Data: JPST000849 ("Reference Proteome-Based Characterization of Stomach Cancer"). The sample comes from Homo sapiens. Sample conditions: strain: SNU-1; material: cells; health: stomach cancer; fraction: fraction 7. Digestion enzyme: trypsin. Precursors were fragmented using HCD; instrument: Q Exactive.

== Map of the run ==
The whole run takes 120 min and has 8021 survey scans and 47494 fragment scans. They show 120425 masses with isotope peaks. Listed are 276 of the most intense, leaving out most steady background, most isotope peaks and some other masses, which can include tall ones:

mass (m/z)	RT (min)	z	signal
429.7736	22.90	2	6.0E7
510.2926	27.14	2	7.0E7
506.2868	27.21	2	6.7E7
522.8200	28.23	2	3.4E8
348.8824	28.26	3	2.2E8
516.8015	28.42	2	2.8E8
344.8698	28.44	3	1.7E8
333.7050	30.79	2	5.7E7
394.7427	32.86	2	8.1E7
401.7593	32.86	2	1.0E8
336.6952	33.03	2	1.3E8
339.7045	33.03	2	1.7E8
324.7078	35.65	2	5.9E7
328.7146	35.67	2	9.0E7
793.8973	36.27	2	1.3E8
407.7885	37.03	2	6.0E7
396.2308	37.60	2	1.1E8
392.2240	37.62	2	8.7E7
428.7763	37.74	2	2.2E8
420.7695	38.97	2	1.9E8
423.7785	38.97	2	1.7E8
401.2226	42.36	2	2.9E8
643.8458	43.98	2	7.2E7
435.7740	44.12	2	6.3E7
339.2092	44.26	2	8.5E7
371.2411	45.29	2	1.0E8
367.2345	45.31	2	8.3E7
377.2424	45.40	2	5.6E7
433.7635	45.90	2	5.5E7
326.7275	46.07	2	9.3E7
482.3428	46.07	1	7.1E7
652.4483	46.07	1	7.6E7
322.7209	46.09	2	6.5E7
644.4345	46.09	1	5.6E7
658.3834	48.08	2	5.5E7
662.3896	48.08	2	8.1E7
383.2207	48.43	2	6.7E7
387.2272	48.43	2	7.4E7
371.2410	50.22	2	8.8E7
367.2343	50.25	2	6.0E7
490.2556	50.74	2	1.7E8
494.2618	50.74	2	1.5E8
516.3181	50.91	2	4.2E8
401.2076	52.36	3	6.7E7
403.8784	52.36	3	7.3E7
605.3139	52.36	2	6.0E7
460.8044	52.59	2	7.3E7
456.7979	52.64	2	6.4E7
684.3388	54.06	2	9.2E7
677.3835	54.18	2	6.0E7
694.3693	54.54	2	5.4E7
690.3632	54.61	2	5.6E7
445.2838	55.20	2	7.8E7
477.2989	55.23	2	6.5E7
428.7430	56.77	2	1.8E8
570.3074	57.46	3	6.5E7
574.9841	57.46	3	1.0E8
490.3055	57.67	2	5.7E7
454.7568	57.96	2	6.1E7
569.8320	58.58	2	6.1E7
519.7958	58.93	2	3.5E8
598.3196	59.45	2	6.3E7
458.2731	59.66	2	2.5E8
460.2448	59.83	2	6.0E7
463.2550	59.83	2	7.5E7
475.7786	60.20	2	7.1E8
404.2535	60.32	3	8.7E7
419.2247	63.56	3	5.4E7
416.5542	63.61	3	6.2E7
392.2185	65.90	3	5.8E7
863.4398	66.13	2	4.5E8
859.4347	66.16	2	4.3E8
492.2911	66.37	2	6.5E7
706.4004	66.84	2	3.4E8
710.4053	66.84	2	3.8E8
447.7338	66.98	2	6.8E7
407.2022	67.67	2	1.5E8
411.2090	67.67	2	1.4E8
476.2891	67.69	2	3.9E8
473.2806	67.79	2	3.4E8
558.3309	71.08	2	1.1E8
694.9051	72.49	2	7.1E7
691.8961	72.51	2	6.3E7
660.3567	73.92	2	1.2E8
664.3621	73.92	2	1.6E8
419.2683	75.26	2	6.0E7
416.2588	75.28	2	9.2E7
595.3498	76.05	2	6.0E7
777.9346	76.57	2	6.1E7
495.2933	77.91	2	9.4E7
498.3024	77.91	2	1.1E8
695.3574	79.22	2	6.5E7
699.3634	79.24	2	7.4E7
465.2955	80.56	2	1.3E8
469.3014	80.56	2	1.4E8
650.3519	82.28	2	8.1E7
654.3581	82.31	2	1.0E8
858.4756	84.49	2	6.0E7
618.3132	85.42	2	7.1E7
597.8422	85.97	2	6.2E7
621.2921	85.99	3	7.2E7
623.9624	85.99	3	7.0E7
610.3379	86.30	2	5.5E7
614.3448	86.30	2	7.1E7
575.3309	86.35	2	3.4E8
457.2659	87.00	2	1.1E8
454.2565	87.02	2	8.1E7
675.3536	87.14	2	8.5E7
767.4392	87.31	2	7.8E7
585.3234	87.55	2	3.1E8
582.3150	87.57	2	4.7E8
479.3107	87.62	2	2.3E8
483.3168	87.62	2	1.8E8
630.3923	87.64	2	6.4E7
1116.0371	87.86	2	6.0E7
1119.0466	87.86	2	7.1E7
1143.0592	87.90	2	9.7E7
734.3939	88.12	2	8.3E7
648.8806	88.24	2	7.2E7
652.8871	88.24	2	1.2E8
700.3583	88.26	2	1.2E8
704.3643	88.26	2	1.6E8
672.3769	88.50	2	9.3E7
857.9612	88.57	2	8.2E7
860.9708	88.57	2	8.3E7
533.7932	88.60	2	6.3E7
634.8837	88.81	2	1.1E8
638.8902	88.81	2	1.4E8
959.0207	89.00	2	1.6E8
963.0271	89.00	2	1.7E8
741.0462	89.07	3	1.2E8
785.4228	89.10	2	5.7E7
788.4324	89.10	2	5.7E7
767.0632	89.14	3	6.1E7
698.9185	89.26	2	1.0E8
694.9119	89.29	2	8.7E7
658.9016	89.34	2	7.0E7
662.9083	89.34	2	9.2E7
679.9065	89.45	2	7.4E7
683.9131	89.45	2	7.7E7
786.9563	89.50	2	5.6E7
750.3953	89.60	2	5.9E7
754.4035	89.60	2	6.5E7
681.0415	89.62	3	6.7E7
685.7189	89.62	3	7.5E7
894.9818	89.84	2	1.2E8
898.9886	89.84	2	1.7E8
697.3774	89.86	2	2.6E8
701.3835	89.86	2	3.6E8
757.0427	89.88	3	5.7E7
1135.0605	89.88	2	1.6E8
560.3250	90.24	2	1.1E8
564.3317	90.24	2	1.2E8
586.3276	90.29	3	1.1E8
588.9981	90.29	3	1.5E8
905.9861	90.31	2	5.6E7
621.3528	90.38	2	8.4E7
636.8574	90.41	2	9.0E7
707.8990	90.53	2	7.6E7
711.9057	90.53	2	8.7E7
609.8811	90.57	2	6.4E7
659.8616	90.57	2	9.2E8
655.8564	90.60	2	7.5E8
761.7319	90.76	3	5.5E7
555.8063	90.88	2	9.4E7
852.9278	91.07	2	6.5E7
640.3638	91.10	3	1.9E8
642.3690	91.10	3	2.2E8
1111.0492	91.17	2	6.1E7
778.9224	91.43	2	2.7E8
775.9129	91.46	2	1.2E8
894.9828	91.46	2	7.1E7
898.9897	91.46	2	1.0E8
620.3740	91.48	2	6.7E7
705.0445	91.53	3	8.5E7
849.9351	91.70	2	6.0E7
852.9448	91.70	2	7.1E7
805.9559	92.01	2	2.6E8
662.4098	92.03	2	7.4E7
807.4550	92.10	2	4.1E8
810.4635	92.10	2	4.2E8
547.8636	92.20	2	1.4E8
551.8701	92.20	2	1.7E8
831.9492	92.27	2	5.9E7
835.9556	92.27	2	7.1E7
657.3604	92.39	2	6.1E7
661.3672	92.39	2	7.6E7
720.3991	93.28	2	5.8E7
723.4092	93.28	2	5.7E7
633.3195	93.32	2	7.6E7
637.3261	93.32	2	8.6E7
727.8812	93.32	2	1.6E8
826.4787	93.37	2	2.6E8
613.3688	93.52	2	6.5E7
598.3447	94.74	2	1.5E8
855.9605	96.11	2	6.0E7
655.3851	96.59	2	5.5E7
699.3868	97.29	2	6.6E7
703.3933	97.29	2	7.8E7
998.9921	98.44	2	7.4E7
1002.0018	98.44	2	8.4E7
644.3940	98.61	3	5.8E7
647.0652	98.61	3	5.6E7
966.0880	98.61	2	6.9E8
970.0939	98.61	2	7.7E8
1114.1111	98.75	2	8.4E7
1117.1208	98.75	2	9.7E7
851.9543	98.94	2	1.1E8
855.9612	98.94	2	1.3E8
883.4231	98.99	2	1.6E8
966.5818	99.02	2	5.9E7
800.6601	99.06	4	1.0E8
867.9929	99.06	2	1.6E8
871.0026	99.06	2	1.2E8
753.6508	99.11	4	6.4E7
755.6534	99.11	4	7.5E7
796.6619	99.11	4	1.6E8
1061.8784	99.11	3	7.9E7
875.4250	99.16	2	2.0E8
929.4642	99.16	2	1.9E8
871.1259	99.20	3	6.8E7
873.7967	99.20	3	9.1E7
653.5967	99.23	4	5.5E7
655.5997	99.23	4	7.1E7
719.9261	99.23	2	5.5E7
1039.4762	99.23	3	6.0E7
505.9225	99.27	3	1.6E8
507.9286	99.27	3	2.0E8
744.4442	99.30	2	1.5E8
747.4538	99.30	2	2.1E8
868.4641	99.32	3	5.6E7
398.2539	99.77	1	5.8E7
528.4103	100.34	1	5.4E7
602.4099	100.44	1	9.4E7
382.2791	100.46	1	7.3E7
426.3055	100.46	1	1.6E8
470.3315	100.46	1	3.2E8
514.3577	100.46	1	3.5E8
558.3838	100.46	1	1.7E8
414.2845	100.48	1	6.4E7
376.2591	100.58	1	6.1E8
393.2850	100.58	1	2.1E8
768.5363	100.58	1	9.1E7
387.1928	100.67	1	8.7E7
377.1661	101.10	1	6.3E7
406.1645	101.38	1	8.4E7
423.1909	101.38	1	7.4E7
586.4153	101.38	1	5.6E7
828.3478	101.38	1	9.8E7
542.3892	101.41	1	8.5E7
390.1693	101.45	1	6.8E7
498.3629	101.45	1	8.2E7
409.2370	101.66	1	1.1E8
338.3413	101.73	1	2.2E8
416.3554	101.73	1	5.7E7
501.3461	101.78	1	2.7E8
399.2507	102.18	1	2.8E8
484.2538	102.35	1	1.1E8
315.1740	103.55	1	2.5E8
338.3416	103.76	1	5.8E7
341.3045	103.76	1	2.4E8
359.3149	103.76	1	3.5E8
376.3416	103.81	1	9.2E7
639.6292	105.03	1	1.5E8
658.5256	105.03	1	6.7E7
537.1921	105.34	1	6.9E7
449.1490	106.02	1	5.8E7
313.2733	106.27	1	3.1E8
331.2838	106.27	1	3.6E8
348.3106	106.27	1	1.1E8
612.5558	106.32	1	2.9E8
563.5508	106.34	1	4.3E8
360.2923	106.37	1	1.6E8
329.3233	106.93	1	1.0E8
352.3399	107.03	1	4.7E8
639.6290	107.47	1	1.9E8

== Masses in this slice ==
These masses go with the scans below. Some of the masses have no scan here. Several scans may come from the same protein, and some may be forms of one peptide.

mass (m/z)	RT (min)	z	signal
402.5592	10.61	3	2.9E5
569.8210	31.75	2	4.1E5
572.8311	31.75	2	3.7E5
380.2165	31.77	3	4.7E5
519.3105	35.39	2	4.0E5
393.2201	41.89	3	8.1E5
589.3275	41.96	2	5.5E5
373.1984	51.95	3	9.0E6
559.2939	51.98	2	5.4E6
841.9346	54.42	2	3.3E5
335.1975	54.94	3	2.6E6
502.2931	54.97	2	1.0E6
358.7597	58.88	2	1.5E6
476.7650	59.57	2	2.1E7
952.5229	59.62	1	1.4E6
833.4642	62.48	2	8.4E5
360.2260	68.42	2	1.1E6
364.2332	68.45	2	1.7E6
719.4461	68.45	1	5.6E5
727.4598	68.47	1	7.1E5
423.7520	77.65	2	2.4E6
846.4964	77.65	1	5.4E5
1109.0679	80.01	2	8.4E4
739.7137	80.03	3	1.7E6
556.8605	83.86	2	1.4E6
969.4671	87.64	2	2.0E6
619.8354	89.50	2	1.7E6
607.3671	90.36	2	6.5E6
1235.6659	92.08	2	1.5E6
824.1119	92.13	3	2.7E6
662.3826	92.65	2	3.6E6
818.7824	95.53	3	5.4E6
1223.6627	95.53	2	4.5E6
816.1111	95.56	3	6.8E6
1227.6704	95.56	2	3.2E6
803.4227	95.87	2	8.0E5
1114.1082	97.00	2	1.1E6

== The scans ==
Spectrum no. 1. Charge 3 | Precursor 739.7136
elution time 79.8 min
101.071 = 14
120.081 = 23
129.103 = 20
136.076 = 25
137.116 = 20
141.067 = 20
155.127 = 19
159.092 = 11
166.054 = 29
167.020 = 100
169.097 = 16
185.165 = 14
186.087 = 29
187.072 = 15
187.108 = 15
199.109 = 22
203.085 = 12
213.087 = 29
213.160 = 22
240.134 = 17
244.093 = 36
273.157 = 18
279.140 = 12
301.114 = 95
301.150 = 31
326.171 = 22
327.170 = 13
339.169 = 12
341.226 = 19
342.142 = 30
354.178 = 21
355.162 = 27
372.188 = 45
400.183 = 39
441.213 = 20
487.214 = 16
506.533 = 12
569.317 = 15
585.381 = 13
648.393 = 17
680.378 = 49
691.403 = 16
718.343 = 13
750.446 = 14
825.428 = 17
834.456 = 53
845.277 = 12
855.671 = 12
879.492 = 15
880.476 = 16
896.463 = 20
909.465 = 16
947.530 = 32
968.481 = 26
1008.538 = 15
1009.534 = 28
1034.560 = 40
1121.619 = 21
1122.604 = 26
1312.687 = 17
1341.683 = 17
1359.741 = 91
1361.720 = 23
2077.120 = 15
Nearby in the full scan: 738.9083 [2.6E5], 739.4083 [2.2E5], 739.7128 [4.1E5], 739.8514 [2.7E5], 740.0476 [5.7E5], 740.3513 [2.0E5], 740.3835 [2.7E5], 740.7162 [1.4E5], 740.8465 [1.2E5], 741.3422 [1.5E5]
Fragment matches:
  155.127 y1
  341.226 y3
  648.393 y6
  834.456 y8
  947.530 y9
  1034.560 y10
  1359.741 y13
  680.378 y13^2+
  909.465 y19^2+
  186.087 b3
  301.114 b4
  400.183 b5
  487.214 b6
  137.116 y1-18
  372.188 a5
  244.093 GAD internal
  301.150 VSGG internal
  326.171 PDI internal
Interpretation: GGADVSGGVSAPDISLGEGHLSVK(+8) (fairly confident, 90%)

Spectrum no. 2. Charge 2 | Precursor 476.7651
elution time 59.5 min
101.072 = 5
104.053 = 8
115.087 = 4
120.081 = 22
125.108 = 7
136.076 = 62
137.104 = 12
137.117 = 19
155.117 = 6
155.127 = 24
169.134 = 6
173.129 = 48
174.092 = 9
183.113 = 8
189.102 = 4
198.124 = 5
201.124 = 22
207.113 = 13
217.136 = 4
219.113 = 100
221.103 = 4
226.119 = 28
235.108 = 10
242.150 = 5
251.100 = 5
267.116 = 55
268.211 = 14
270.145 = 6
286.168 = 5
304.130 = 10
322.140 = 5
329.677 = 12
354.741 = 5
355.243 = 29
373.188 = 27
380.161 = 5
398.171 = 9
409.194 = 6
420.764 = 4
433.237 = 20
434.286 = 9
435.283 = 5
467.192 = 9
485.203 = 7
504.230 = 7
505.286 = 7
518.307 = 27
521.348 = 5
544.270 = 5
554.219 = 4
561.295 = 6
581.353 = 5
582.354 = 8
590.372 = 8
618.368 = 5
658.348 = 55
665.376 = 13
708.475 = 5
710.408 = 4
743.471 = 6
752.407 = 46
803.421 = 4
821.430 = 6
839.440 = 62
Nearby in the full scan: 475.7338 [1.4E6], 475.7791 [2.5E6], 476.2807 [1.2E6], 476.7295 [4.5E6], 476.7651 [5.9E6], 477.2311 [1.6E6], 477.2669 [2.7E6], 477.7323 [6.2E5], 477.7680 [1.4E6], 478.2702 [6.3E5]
Fragment matches:
  155.127 y1
  268.211 y2
  355.243 y3
  518.307 y4
  665.376 y5
  752.407 y6
  839.440 y7
  201.124 b2
  137.117 y1-18
  821.430 y7-18
  183.113 b2-18
  270.145 b3-18
  173.129 a2
  207.113 SF-28 internal
  235.108 SF internal
  304.130 SSF-18 internal
  322.140 SSF internal
  380.161 SFY-18 internal
  398.171 SFY internal
  485.203 SSFY internal
  120.081 imm F
  136.076 imm Y
Interpretation: LSSFYSLK(+8) (confident, 99%)

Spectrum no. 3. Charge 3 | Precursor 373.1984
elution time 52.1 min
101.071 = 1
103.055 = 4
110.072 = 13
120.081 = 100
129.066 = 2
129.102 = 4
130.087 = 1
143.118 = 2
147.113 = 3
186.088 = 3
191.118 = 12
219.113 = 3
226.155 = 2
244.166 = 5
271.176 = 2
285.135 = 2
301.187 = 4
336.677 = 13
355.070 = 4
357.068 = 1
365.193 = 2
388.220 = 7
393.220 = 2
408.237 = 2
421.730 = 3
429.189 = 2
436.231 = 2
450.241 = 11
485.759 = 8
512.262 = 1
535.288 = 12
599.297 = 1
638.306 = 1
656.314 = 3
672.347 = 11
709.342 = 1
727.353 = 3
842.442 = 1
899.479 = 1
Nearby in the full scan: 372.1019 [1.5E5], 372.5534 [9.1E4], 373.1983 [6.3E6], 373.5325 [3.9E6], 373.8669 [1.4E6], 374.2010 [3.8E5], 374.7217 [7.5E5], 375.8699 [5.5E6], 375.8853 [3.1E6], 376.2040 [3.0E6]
Fragment matches:
  147.113 y1
  244.166 y2
  301.187 y3
  388.220 y4
  535.288 y5
  672.347 y6
  336.677 y6^2+
  393.220 y7^2+
  421.730 y8^2+
  899.479 y9
  450.241 y9^2+
  485.759 y10^2+
  219.113 b2
  129.102 y1-18
  130.087 y1-17
  226.155 y2-18
  191.118 a2
  101.071 AG-28 internal
  129.066 AG internal
  186.088 AGG internal
  285.135 HF internal
  365.193 GGLH internal
  429.189 HFSG internal
  110.072 imm H
  120.081 imm F
Interpretation: FAGGLHFSGPK (confident, 99%)

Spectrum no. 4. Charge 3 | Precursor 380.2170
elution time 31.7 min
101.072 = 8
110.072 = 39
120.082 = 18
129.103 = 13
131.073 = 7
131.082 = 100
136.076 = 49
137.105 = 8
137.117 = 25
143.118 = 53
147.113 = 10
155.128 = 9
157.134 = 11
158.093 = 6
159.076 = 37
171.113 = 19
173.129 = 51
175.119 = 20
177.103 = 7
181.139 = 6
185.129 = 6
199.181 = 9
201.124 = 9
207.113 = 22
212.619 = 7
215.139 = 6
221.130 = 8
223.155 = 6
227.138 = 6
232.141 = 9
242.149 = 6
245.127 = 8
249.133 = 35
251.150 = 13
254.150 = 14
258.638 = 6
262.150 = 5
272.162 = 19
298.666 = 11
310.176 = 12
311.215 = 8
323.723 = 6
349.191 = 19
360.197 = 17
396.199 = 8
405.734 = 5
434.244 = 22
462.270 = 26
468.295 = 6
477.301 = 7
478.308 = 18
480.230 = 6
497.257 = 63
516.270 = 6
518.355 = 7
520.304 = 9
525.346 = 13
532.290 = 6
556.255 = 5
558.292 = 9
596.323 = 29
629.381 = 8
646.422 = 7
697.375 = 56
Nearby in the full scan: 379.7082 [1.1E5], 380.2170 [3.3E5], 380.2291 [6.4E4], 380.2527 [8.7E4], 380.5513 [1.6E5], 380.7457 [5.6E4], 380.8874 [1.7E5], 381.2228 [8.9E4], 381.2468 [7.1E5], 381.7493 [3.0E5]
Fragment matches:
  175.119 y1
  232.141 y2
  360.197 y3
  497.257 y4
  249.133 y4^2+
  596.323 y5
  298.666 y5^2+
  697.375 y6
  349.191 y6^2+
  405.734 y7^2+
  434.244 y8^2+
  159.076 b2
  272.162 b3
  158.093 y1-17
  480.230 y4-17
  254.150 b3-18
  131.082 a2
  143.118 LG-28 internal
  157.134 AL-28 internal
  171.113 LG internal
  173.129 TV-28 internal
  185.129 AL internal
  201.124 TV internal
  215.139 IT internal
  242.149 ALG internal
  101.072 imm Q
  110.072 imm H
Interpretation: SALGITVHQGR (confident, 99%)

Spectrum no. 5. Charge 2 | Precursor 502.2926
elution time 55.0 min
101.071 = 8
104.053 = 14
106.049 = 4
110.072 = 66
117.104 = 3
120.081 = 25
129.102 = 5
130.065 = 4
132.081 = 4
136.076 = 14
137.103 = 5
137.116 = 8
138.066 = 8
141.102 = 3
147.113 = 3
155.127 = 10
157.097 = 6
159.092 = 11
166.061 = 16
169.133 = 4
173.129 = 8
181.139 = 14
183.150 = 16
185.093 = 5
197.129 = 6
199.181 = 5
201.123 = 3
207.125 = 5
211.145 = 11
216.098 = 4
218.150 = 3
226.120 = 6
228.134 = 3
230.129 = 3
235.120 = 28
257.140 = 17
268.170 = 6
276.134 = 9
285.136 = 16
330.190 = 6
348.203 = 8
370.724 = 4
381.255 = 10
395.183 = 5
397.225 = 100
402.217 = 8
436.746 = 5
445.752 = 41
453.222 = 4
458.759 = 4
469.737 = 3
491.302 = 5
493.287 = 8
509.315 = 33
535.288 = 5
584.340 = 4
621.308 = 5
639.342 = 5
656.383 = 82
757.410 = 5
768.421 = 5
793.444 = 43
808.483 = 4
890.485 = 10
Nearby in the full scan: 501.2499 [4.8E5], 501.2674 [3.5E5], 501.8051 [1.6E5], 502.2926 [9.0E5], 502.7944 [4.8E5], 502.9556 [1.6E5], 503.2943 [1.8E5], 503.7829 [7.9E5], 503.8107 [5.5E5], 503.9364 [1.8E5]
Fragment matches:
  181.139 y1
  268.170 y2
  381.255 y3
  509.315 y4
  656.383 y5
  793.444 y6
  397.225 y6^2+
  445.752 y7^2+
  211.145 b2
  348.203 b3
  491.302 y4-18
  436.746 y7-18^2+
  330.190 b3-18
  183.150 a2
  493.287 precursor-18^2+
  173.129 LS-28 internal
  201.123 LS internal
  207.125 PH-28 internal
  235.120 PH internal
  257.140 HF-28 internal
  276.134 FQ internal
  285.136 HF internal
  101.071 imm Q
  110.072 imm H
  120.081 imm F
Interpretation: LPHFQLSR(+6) (confident, 99%)

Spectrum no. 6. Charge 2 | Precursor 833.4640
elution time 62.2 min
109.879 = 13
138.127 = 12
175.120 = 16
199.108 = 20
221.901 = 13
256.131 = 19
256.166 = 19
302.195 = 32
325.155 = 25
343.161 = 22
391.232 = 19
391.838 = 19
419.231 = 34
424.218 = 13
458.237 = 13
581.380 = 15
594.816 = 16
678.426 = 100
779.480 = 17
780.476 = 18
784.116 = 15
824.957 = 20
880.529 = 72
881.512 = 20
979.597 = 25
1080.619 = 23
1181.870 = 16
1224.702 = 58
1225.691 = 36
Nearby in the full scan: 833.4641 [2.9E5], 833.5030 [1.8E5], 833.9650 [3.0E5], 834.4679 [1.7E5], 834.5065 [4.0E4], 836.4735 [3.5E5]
Fragment matches:
  175.120 y1
  581.380 y5
  678.426 y6
  779.480 y7
  880.529 y8
  979.597 y9
  1224.702 y12
  199.108 b2
  256.131 b3
  343.161 b4
  325.155 b4-18
  424.218 b5-18
  824.957 precursor-17^2+
Interpretation: PTGSVGSTVTTPPPLVR (confident, 99%)

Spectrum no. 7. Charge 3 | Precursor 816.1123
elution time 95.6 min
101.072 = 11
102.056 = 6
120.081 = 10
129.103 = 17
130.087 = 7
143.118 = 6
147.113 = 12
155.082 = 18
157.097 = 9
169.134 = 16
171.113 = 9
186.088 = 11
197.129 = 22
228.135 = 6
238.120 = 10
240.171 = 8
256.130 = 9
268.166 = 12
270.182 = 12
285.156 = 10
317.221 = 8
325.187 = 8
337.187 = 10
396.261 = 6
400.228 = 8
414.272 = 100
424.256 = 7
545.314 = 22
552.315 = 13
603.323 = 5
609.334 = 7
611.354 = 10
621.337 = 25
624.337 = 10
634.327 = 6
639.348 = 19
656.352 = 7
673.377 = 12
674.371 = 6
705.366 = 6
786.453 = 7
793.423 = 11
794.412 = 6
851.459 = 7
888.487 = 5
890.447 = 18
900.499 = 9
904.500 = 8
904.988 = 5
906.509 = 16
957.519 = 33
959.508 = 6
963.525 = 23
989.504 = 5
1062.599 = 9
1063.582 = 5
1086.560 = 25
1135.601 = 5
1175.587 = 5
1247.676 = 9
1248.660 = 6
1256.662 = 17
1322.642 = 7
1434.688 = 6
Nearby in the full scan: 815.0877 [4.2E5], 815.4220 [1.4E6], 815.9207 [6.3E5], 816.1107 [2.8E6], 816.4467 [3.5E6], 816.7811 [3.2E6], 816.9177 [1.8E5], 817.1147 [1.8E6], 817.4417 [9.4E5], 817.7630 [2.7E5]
Fragment matches:
  147.113 y1
  317.221 y3
  414.272 y4
  545.314 y5
  673.377 y6
  337.187 y6^2+
  786.453 y7
  900.499 y8
  957.519 y9
  1086.560 y10
  1256.662 y12
  904.500 y18^2+
  155.082 b2
  256.130 b3
  639.348 b8
  793.423 b10
  906.509 b11
  963.525 b12
  1062.599 b13
  1247.676 b15
  129.103 y1-18
  130.087 y1-17
  396.261 y4-18
  656.352 y6-17
  238.120 b3-18
  621.337 b8-18
  888.487 b11-18
  228.135 a3
  611.354 a8
  143.118 GL-28 internal
  157.097 VG internal
  171.113 GL internal
  186.088 QG internal
  268.166 GLP internal
  270.182 IGV internal
  285.156 GVQ internal
  325.187 GGLP internal
  424.256 PGIGV internal
  552.315 PGIGVQ internal
  101.072 imm Q
  102.056 imm E
Interpretation: GPTVGGGLPGIGVQGLEGNLQMPGIK (confident, 99%)

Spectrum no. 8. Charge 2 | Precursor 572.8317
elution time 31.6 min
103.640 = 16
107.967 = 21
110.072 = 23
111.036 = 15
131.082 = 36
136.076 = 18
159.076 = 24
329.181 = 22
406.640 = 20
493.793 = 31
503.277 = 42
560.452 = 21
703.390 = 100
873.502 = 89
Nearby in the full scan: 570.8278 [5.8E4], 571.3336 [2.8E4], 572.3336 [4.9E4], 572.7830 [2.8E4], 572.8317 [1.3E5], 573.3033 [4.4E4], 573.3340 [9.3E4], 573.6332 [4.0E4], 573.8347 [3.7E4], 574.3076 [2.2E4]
Compared with scan 4, the neutral mass is about 6.02 Da heavier. Shared peaks include that scan's b2. Shifted by that mass: that scan's y4 to 503.277, y6 to 703.390.
Fragment matches:
  503.277 y4
  703.390 y6
  873.502 y8
  493.793 y9^2+
  159.076 b2
  329.181 b4
  131.082 a2
  110.072 imm H
Interpretation: SALGITVHQGR(+6) (confident, 99%)

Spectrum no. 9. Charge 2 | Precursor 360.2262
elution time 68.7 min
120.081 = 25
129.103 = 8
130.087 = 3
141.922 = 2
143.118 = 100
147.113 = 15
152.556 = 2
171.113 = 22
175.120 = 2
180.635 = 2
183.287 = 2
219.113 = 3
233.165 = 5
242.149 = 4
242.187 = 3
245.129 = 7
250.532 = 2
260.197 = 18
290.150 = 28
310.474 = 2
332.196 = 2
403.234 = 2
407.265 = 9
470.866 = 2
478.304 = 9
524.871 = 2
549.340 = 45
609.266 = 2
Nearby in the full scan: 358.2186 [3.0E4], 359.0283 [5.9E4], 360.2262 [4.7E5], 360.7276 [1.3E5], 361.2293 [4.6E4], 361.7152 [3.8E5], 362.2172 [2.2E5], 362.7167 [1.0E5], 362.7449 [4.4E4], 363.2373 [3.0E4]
Fragment matches:
  147.113 y1
  260.197 y2
  407.265 y3
  478.304 y4
  549.340 y5
  171.113 b2
  242.149 b3
  129.103 y1-18
  130.087 y1-17
  242.187 y2-18
  143.118 a2
  219.113 AF internal
  290.150 AAF internal
  332.196 AFL internal
  403.234 LAAF internal
  120.081 imm F
Interpretation: GLAAFLK (confident, 99%)

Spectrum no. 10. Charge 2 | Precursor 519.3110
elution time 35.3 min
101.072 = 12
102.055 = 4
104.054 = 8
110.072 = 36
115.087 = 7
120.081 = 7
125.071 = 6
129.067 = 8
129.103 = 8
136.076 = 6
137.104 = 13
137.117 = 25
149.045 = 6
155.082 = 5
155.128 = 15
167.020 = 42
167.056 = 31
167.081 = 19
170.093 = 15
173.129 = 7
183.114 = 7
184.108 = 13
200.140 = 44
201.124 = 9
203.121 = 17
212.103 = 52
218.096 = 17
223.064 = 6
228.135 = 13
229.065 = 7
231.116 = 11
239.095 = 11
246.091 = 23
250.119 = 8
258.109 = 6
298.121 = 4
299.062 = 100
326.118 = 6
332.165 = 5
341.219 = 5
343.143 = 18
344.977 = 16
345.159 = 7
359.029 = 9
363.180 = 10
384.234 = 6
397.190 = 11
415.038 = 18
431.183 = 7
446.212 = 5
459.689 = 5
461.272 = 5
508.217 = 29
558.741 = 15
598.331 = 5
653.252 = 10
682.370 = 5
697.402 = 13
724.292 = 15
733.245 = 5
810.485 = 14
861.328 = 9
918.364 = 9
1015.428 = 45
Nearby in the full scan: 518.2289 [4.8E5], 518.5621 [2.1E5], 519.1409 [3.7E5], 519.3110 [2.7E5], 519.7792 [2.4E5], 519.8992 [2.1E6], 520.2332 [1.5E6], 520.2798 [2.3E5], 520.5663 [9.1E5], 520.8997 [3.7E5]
Fragment matches:
  461.272 y4
  598.331 y5
  697.402 y6
  810.485 y7
  228.135 b2
  341.219 b3
  129.103 y1-18
  200.140 a2
  110.072 imm H
Interpretation: NILVHSLNK (fairly confident, 90%)

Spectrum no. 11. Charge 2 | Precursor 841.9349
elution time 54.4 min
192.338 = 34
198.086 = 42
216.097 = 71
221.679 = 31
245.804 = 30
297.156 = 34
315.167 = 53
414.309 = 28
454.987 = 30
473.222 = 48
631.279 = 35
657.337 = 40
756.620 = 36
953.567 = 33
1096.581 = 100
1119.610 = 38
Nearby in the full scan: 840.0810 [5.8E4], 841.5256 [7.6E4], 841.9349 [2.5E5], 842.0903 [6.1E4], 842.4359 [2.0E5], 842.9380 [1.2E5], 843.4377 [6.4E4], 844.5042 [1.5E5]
Fragment matches:
  473.222 y4
  657.337 y6
  1096.581 y10
  216.097 b2
  315.167 b3
  1119.610 y11-64
  198.086 b2-18
  297.156 b3-18
Interpretation: NTVANSPQTLLAGM(ox)NK(+8) (fairly confident, 90%)

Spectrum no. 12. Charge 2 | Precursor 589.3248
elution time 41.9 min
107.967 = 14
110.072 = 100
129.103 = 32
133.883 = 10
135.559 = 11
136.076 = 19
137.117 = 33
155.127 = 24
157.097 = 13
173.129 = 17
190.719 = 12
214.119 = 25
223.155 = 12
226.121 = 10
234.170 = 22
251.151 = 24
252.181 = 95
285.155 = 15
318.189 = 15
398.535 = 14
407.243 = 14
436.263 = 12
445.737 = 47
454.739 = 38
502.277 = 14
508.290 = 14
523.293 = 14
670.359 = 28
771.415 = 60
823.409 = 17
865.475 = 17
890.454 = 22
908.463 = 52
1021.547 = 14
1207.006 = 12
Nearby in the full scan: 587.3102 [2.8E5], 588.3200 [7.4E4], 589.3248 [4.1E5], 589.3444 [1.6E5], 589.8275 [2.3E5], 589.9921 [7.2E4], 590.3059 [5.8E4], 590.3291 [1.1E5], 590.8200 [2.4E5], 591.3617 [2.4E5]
Fragment matches:
  155.127 y1
  252.181 y2
  436.263 y4
  523.293 y5
  670.359 y6
  771.415 y7
  908.463 y8
  454.739 y8^2+
  1021.547 y9
  157.097 b2
  407.243 b4
  508.290 b5
  137.117 y1-18
  234.170 y2-18
  890.454 y8-18
  445.737 y8-18^2+
  502.277 y9-18^2+
  129.103 a2
  223.155 LH-28 internal
  251.151 LH internal
  110.072 imm H
Interpretation: GVLHTFSPSPK(+8) (confident, 99%)

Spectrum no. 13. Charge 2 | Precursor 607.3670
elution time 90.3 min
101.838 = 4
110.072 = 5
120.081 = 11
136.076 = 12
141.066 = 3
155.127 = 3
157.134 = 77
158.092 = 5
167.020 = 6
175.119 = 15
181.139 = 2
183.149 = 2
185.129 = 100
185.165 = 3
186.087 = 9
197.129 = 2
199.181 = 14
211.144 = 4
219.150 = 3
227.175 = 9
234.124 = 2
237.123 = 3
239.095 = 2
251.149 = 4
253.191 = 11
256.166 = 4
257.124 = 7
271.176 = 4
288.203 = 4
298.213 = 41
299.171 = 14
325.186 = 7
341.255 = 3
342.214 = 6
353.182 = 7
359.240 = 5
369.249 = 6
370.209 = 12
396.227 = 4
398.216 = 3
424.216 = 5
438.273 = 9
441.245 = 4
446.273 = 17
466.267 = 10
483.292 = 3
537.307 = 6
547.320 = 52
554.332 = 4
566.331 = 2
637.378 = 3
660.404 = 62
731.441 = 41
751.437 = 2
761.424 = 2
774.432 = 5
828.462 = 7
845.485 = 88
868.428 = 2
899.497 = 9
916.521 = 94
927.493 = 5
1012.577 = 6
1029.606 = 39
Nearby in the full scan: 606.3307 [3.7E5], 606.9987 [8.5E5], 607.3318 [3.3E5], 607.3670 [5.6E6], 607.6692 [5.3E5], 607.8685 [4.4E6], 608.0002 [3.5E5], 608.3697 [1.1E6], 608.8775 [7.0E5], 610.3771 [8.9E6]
Fragment matches:
  175.119 y1
  288.203 y2
  359.240 y3
  446.273 y4
  547.320 y5
  660.404 y6
  731.441 y7
  845.485 y8
  916.521 y9
  1029.606 y10
  185.129 b2
  298.213 b3
  369.249 b4
  483.292 b5
  554.332 b6
  158.092 y1-17
  271.176 y2-17
  342.214 y3-17
  828.462 y8-17
  899.497 y9-17
  1012.577 y10-17
  466.267 b5-17
  537.307 b6-17
  751.437 b8-17
  157.134 a2
  341.255 a4
  186.087 AN internal
  199.181 LL-28 internal
  227.175 LL internal
  257.124 ANA internal
  299.171 LAN internal
  370.209 LANA internal
Interpretation: ALLANALTSALR (confident, 99%)

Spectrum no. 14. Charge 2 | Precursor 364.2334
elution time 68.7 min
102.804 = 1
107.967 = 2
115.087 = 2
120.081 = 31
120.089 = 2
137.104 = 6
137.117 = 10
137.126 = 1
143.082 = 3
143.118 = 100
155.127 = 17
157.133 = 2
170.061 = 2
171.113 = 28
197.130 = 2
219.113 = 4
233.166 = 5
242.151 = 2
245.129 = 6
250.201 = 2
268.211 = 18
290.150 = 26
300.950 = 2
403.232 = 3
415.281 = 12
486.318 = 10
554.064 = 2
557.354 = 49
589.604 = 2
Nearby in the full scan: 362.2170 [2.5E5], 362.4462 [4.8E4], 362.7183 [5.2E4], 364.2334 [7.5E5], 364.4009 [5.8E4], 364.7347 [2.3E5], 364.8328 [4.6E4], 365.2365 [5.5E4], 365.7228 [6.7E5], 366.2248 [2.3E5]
Against scan 9, this peptide measures about 8.01 Da heavier. Recurring here: that scan's b2 and b3. Moved by the same mass: scan 9's y1 to 155.127, y2 to 268.211, y3 to 415.281, y4 to 486.318, y5 to 557.354.
Fragment matches:
  155.127 y1
  268.211 y2
  415.281 y3
  486.318 y4
  557.354 y5
  171.113 b2
  242.151 b3
  137.117 y1-18
  250.201 y2-18
  143.118 a2
  115.087 AA-28 internal
  143.082 AA internal
  219.113 AF internal
  290.150 AAF internal
  403.232 LAAF internal
  120.081 imm F
Interpretation: GLAAFLK(+8) (confident, 99%)

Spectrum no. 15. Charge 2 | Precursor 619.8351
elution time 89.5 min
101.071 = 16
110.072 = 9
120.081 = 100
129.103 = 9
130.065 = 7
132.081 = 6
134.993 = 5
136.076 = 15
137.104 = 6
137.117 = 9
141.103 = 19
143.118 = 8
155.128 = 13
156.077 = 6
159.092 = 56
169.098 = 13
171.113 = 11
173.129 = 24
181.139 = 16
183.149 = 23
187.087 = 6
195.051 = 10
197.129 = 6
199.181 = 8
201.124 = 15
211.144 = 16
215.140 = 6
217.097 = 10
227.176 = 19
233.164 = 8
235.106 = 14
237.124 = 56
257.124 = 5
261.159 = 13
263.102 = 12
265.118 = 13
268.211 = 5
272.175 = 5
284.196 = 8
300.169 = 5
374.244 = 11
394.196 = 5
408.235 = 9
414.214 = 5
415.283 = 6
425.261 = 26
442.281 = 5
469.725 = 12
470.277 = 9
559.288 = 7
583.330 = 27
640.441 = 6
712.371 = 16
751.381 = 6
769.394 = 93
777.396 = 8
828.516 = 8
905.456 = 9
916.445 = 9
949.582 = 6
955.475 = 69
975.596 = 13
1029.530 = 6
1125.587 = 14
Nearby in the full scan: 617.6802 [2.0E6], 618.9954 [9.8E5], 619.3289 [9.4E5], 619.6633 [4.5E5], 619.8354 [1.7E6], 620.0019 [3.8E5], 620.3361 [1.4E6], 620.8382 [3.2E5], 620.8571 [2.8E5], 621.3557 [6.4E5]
Fragment matches:
  181.139 y1
  425.261 y3
  583.330 y5
  712.371 y6
  769.394 y7
  955.475 y8
  1125.587 y10
  171.113 b2
  284.196 b3
  470.277 b4
  408.235 y3-17
  751.381 y7-18
  469.725 y8-17^2+
  143.118 a2
  442.281 a4
  272.175 IW-28 internal
  300.169 IW internal
  414.214 GIWG internal
  120.081 imm F
  159.092 imm W
Interpretation: LGIWGEGTPFR(+6) (confident, 99%)

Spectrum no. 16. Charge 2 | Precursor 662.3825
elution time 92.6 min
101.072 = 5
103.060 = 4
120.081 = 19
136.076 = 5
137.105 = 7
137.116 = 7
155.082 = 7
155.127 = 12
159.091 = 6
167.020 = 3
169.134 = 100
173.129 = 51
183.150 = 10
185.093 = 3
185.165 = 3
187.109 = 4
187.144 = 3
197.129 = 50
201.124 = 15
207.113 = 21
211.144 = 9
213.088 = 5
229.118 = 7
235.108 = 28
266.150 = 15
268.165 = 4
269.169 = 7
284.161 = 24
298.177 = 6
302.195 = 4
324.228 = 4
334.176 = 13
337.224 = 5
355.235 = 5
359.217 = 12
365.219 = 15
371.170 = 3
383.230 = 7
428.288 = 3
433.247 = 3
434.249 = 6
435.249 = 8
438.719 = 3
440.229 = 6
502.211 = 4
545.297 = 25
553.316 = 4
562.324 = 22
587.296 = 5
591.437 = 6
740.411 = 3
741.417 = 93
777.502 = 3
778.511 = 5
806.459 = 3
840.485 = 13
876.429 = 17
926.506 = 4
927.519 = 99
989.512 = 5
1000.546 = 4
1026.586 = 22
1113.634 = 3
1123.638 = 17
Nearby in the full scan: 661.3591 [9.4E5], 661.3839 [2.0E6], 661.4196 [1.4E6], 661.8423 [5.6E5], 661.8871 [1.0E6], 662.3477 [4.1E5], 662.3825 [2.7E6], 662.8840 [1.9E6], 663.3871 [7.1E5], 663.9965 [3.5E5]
Fragment matches:
  155.127 y1
  302.195 y2
  359.217 y3
  545.297 y4
  741.417 y6
  840.485 y7
  927.519 y8
  1026.586 y9
  1123.638 y10
  562.324 y10^2+
  201.124 b2
  298.177 b3
  137.116 y1-18
  553.316 y10-18^2+
  173.129 a2
  169.134 PV-28 internal
  183.150 LP-28 internal
  187.109 VS internal
  197.129 PV internal
  211.144 LP internal
  266.150 PVS-18 internal
  284.161 PVS internal
  383.230 PVSV internal
  440.229 PVWG internal
  587.296 PVWGF internal
  120.081 imm F
  159.091 imm W
Interpretation: SLPVSVPVWGFK(+8) (confident, 99%)

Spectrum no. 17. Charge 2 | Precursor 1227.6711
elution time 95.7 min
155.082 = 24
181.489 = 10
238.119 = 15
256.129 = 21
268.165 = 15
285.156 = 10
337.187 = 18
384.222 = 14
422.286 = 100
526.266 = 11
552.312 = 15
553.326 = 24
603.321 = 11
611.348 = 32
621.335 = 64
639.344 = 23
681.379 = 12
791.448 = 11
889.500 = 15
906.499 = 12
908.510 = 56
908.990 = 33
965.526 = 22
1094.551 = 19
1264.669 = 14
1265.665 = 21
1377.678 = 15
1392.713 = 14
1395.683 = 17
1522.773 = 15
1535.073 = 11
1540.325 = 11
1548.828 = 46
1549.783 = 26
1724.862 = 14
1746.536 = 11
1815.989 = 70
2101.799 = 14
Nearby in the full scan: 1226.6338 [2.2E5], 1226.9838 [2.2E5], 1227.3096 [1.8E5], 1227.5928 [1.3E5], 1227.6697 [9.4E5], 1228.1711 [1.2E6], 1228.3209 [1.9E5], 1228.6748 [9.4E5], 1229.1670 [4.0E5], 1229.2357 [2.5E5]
Against scan 7, the neutral mass is about 8.01 Da heavier. The peaks in common include scan 7's b2, b3, b8 and b11. Moved by the same mass: that scan's y4 to 422.286, y5 to 553.326, y6 to 681.379, y8 to 908.510, y9 to 965.526.
Fragment matches:
  422.286 y4
  553.326 y5
  681.379 y6
  908.510 y8
  965.526 y9
  1264.669 y12
  1392.713 y13
  1548.828 y15
  1815.989 y18
  155.082 b2
  256.129 b3
  526.266 b7
  639.344 b8
  906.499 b11
  238.119 b3-18
  337.187 b4-18
  621.335 b8-18
  611.348 a8
  268.165 GLP internal
  285.156 GVQ internal
  552.312 PGIGVQ internal
  1265.665 y12 13C
Interpretation: GPTVGGGLPGIGVQGLEGNLQMPGIK(+8) (fairly confident, 90%)

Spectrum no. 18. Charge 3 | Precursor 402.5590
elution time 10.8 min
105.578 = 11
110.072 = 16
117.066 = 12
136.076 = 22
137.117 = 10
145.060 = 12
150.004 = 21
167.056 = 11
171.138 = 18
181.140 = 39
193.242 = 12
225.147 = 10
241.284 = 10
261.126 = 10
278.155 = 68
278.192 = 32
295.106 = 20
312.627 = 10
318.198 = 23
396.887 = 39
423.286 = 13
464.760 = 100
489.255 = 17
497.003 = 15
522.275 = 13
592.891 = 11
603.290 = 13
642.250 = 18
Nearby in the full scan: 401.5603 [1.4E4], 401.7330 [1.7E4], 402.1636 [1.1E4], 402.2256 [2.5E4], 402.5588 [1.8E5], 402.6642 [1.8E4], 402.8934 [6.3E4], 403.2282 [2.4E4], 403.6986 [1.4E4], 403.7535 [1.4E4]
Fragment matches:
  181.140 y1
  278.192 y2
  464.760 y7^2+
  522.275 y8^2+
  278.155 b2
  489.255 b4
  603.290 b5
  423.286 y3-17
  261.126 b2-17
  396.887 precursor-17^3+
  136.076 imm Y
Interpretation: R(+6)DPNNYR(+6)PR(+6) (confident, 99%)

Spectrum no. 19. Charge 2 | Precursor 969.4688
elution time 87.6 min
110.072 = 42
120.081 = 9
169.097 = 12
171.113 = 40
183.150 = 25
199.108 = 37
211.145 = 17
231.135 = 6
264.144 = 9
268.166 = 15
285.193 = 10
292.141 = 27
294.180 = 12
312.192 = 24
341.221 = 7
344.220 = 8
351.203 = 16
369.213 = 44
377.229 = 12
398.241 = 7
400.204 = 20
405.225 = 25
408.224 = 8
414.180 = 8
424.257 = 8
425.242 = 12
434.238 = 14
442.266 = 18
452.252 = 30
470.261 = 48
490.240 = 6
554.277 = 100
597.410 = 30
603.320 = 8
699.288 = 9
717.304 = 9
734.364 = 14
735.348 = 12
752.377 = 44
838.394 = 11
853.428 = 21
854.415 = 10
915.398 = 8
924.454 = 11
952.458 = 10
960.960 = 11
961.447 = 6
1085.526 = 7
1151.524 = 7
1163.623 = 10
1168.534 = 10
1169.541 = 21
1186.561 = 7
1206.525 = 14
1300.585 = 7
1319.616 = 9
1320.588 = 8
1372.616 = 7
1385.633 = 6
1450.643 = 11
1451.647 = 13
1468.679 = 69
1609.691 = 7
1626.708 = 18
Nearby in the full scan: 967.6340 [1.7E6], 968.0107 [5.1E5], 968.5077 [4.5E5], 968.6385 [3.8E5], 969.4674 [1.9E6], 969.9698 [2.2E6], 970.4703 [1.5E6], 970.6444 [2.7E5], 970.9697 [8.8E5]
Fragment matches:
  400.204 y3
  554.277 y5
  752.377 y7
  853.428 y8
  924.454 y9
  1169.541 y11
  1300.585 y12
  1468.679 y14
  199.108 b2
  312.192 b3
  369.213 b4
  470.261 b5
  1186.561 b12
  838.394 b17^2+
  734.364 y7-18
  1151.524 y11-18
  1451.647 y14-17
  294.180 b3-18
  351.203 b4-18
  452.252 b5-18
  171.113 a2
  341.221 a4
  442.266 a5
  960.960 precursor-17^2+
  169.097 PA internal
  183.150 PI-28 internal
  211.145 PI internal
  268.166 PIG internal
  292.141 PGH internal
  405.225 PGHI internal
  414.180 PAMN internal
  490.240 PTPGH internal
  110.072 imm H
Interpretation: TPIGTPAMNMATPTPGHIM (confident, 99%)

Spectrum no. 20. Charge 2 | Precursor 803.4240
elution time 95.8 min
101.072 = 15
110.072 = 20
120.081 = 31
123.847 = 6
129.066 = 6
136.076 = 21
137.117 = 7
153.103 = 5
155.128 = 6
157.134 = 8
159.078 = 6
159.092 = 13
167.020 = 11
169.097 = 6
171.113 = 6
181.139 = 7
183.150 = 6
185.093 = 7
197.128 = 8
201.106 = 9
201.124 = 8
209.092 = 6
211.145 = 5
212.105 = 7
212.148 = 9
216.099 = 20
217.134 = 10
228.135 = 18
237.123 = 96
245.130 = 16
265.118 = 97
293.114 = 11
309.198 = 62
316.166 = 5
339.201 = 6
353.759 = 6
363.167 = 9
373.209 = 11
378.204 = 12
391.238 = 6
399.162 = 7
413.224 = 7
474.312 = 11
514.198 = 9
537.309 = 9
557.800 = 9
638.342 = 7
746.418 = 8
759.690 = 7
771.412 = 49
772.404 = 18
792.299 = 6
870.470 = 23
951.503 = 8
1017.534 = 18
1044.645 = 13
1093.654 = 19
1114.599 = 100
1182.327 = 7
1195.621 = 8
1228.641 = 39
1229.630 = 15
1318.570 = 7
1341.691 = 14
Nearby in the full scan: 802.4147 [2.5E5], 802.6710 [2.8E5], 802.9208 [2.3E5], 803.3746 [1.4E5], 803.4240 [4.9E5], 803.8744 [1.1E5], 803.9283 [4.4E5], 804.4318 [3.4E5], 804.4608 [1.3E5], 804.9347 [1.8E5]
Fragment matches:
  181.139 y1
  309.198 y2
  537.309 y4
  771.412 y6
  870.470 y7
  1114.599 y9
  557.800 y9^2+
  1228.641 y10
  265.118 b2
  378.204 b3
  237.123 a2
  212.105 NP internal
  217.134 PF-28 internal
  228.135 IN internal
  245.130 PF internal
  101.072 imm Q
  120.081 imm F
  136.076 imm Y
Interpretation: TYINPFVSFIDQR(+6) (leaning, 70%); TYINPFVSFLDQR(+6) (doubtful, 25%)

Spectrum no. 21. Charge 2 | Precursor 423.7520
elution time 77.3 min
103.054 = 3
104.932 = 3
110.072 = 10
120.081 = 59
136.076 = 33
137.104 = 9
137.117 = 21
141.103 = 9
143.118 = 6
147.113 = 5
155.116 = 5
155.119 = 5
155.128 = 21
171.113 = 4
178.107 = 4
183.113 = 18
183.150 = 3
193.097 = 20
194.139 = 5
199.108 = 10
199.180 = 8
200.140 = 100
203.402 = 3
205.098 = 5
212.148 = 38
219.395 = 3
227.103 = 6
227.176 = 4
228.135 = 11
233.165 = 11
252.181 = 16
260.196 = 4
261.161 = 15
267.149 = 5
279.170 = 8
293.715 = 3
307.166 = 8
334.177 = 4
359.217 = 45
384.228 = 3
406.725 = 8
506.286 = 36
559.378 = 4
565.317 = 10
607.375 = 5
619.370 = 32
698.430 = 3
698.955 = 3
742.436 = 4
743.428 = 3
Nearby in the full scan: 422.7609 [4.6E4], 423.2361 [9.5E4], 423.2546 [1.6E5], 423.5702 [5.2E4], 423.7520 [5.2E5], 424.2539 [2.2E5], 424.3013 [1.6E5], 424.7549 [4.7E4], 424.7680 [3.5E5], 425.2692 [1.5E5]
Fragment matches:
  155.128 y1
  212.148 y2
  359.217 y3
  506.286 y4
  619.370 y5
  228.135 b2
  137.117 y1-18
  194.139 y2-18
  200.140 a2
  199.180 II-28 internal
  205.098 FG internal
  227.176 II internal
  233.165 IF-28 internal
  261.161 IF internal
  120.081 imm F
Interpretation: NIIFFGK(+8) (confident, 99%)

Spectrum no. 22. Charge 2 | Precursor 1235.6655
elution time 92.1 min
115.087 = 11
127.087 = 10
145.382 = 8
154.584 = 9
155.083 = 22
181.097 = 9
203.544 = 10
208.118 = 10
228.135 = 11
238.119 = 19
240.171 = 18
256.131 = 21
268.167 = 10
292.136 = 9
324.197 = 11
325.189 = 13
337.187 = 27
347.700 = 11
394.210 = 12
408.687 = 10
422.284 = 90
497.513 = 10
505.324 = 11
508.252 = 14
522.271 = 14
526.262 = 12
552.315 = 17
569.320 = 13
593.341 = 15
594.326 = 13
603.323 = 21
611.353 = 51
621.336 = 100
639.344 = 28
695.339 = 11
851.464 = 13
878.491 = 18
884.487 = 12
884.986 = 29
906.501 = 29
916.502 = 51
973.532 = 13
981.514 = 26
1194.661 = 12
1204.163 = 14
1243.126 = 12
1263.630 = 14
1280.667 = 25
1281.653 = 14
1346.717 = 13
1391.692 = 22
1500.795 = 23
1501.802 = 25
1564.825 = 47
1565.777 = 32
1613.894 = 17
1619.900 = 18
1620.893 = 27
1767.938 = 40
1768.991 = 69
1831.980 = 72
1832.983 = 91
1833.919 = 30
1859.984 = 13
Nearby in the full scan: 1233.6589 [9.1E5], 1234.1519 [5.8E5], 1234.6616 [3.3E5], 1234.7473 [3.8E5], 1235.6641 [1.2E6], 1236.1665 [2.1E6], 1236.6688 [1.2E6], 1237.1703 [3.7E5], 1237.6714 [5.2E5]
Compared with scan 17, this peptide measures about 15.99 Da heavier. The peaks in common include scan 17's b2, b3, b7, b8, b11 and y4. Moved by the same mass: that scan's y5 to 569.320, y9 to 981.514, y12 to 1280.667, y15 to 1564.825, y18 to 1831.980.
Fragment matches:
  422.284 y4
  569.320 y5
  981.514 y9
  1280.667 y12
  1564.825 y15
  1831.980 y18
  916.502 y18^2+
  155.083 b2
  256.131 b3
  526.262 b7
  639.344 b8
  906.501 b11
  505.324 y5-64
  1263.630 y12-17
  1391.692 y13-17
  238.119 b3-18
  337.187 b4-18
  394.210 b5-18
  508.252 b7-18
  621.336 b8-18
  127.087 a2
  228.135 a3
  611.353 a8
  268.167 GLP internal
  325.189 GGLP internal
  552.315 PGIGVQ internal
  1832.983 y18 13C
Interpretation: GPTVGGGLPGIGVQGLEGNLQM(ox)PGIK(+8) (fairly confident, 90%)

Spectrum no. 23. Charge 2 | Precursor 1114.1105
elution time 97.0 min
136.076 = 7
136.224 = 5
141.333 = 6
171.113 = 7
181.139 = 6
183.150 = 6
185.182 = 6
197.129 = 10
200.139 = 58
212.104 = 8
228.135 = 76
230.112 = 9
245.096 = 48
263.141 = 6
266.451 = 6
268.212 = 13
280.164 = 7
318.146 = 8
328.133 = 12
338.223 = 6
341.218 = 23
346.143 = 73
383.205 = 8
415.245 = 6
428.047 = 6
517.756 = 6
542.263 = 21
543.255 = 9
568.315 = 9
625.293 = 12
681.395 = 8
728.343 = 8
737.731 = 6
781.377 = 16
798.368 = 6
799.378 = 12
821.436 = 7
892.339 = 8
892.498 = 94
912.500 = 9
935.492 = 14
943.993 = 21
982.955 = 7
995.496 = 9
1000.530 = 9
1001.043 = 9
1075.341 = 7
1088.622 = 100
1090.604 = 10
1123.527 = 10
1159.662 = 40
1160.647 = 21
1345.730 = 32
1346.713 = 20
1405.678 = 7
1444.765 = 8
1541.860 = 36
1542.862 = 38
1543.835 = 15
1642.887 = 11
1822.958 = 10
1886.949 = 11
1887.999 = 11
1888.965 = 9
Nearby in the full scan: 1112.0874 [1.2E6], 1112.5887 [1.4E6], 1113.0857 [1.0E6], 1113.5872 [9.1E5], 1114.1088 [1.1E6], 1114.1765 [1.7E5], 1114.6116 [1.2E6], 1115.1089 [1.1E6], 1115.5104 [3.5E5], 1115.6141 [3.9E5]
Fragment matches:
  268.212 y2
  568.315 y5
  681.395 y6
  892.498 y8
  1088.622 y10
  1159.662 y11
  1345.730 y12
  1541.860 y14
  1642.887 y15
  943.993 y17^2+
  1000.530 y18^2+
  228.135 b2
  341.218 b3
  935.492 y17-17^2+
  200.139 a2
  197.129 PV internal
  212.104 PN internal
  245.096 PM(ox) internal
  328.133 PM(ox)T-18 internal
  346.143 PM(ox)T internal
  383.205 PVW internal
  542.263 PM(ox)TPV internal
  625.293 PNLNAD internal
  728.343 PM(ox)TPVW internal
  1542.862 y14 13C
Interpretation: NILPM(ox)TPVWAPVPNLNADLK(+8) (confident, 99%)

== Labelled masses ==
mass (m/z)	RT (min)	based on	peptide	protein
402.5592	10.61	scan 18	R(+6)DPNNYR(+6)PR(+6)	ABCE1
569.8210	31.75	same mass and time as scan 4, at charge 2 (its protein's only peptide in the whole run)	SALGITVHQGR	KEAP1 (rests on one peptide)
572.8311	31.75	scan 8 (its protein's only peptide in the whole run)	SALGITVHQGR(+6)	KEAP1 (rests on one peptide)
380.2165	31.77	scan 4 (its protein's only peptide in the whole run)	SALGITVHQGR	KEAP1 (rests on one peptide)
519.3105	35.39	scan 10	NILVHSLNK	SBNO1
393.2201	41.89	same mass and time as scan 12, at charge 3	GVLHTFSPSPK(+8)	GATAD2A
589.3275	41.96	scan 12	GVLHTFSPSPK(+8)	GATAD2A
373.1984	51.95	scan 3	FAGGLHFSGPK	AHNAK
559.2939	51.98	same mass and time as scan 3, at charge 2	FAGGLHFSGPK	AHNAK
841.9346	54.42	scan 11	NTVANSPQTLLAGM(ox)NK(+8)	ABCE1
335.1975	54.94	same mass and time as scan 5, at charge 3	LPHFQLSR(+6)	TMEM33
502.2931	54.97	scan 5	LPHFQLSR(+6)	TMEM33
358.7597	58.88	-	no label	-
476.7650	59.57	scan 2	LSSFYSLK(+8)	SERPINB5
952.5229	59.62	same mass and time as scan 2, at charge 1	LSSFYSLK(+8)	SERPINB5
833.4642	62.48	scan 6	PTGSVGSTVTTPPPLVR	GATAD2A
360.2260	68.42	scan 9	GLAAFLK	SF3B1
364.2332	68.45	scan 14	GLAAFLK(+8)	SF3B1
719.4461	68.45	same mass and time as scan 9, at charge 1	GLAAFLK	SF3B1
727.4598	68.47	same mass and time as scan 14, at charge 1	GLAAFLK(+8)	SF3B1
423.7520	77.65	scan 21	NIIFFGK(+8)	SERPINB5
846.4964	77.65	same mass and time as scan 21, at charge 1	NIIFFGK(+8)	SERPINB5
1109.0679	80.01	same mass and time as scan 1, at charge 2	GGADVSGGVSAPDISLGEGHLSVK(+8)	AHNAK
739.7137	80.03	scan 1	GGADVSGGVSAPDISLGEGHLSVK(+8)	AHNAK
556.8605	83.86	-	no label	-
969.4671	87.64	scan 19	TPIGTPAMNMATPTPGHIM	SF3B1
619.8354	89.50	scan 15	LGIWGEGTPFR(+6)	SBNO1 (or a close relative)
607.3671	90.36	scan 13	ALLANALTSALR	TMEM33
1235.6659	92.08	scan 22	GPTVGGGLPGIGVQGLEGNLQM(ox)PGIK(+8)	AHNAK
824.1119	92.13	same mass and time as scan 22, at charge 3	GPTVGGGLPGIGVQGLEGNLQM(ox)PGIK(+8)	AHNAK
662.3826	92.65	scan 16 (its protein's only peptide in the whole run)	SLPVSVPVWGFK(+8)	AKT1S1 (rests on one peptide)
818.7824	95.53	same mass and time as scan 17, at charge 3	GPTVGGGLPGIGVQGLEGNLQMPGIK(+8)	AHNAK
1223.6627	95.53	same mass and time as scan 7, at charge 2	GPTVGGGLPGIGVQGLEGNLQMPGIK	AHNAK
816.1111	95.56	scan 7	GPTVGGGLPGIGVQGLEGNLQMPGIK	AHNAK
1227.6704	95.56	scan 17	GPTVGGGLPGIGVQGLEGNLQMPGIK(+8)	AHNAK
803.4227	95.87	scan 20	TYINPFVSFIDQR(+6) (I or L uncertain)	SEC24B (or a close relative)
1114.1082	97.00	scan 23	NILPM(ox)TPVWAPVPNLNADLK(+8)	SEC24B

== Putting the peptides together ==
- Scans 1, 3, 7, 17 and 22: 3 peptides of Neuroblast differentiation-associated protein AHNAK (AHNAK, Q09666). These scans cover residues 5473-5498, 5568-5591 and 5613-5623 of its 5890 residues.
- Scans 2 and 21: 2 peptides of Serpin B5 (SERPINB5, P36952). These scans cover residues 80-87 and 365-371 of its 375 residues.
- Scans 5 and 13: 2 peptides of Transmembrane protein 33 (TMEM33, P57088). These scans cover residues 58-69 and 74-81 of its 247 residues.
- Scans 6 and 12: 2 peptides of Transcriptional repressor p66-alpha (GATAD2A, Q86YP4). These scans cover residues 179-195 and 540-550 of its 633 residues.
- Scans 9, 14 and 19: 2 peptides of Splicing factor 3B subunit 1 (SF3B1, O75533). These scans cover residues 358-376 and 742-748 of its 1304 residues.
- Scans 10 and 15: 2 peptides of Protein strawberry notch homolog 1 (SBNO1, A3KN83). These scans cover residues 370-378 and 491-501 of its 1393 residues. 1 of the peptides could also come from a close relative.
- Scans 11 and 18: 2 peptides of ATP-binding cassette sub-family E member 1 (ABCE1, P61221). These scans cover residues 542-557 and 568-576 of its 599 residues.
- Scans 20 and 23: 2 peptides of Protein transport protein Sec24B (SEC24B, O95487). These scans cover residues 532-551 and 610-622 of its 1268 residues. 1 of the peptides could also come from a close relative.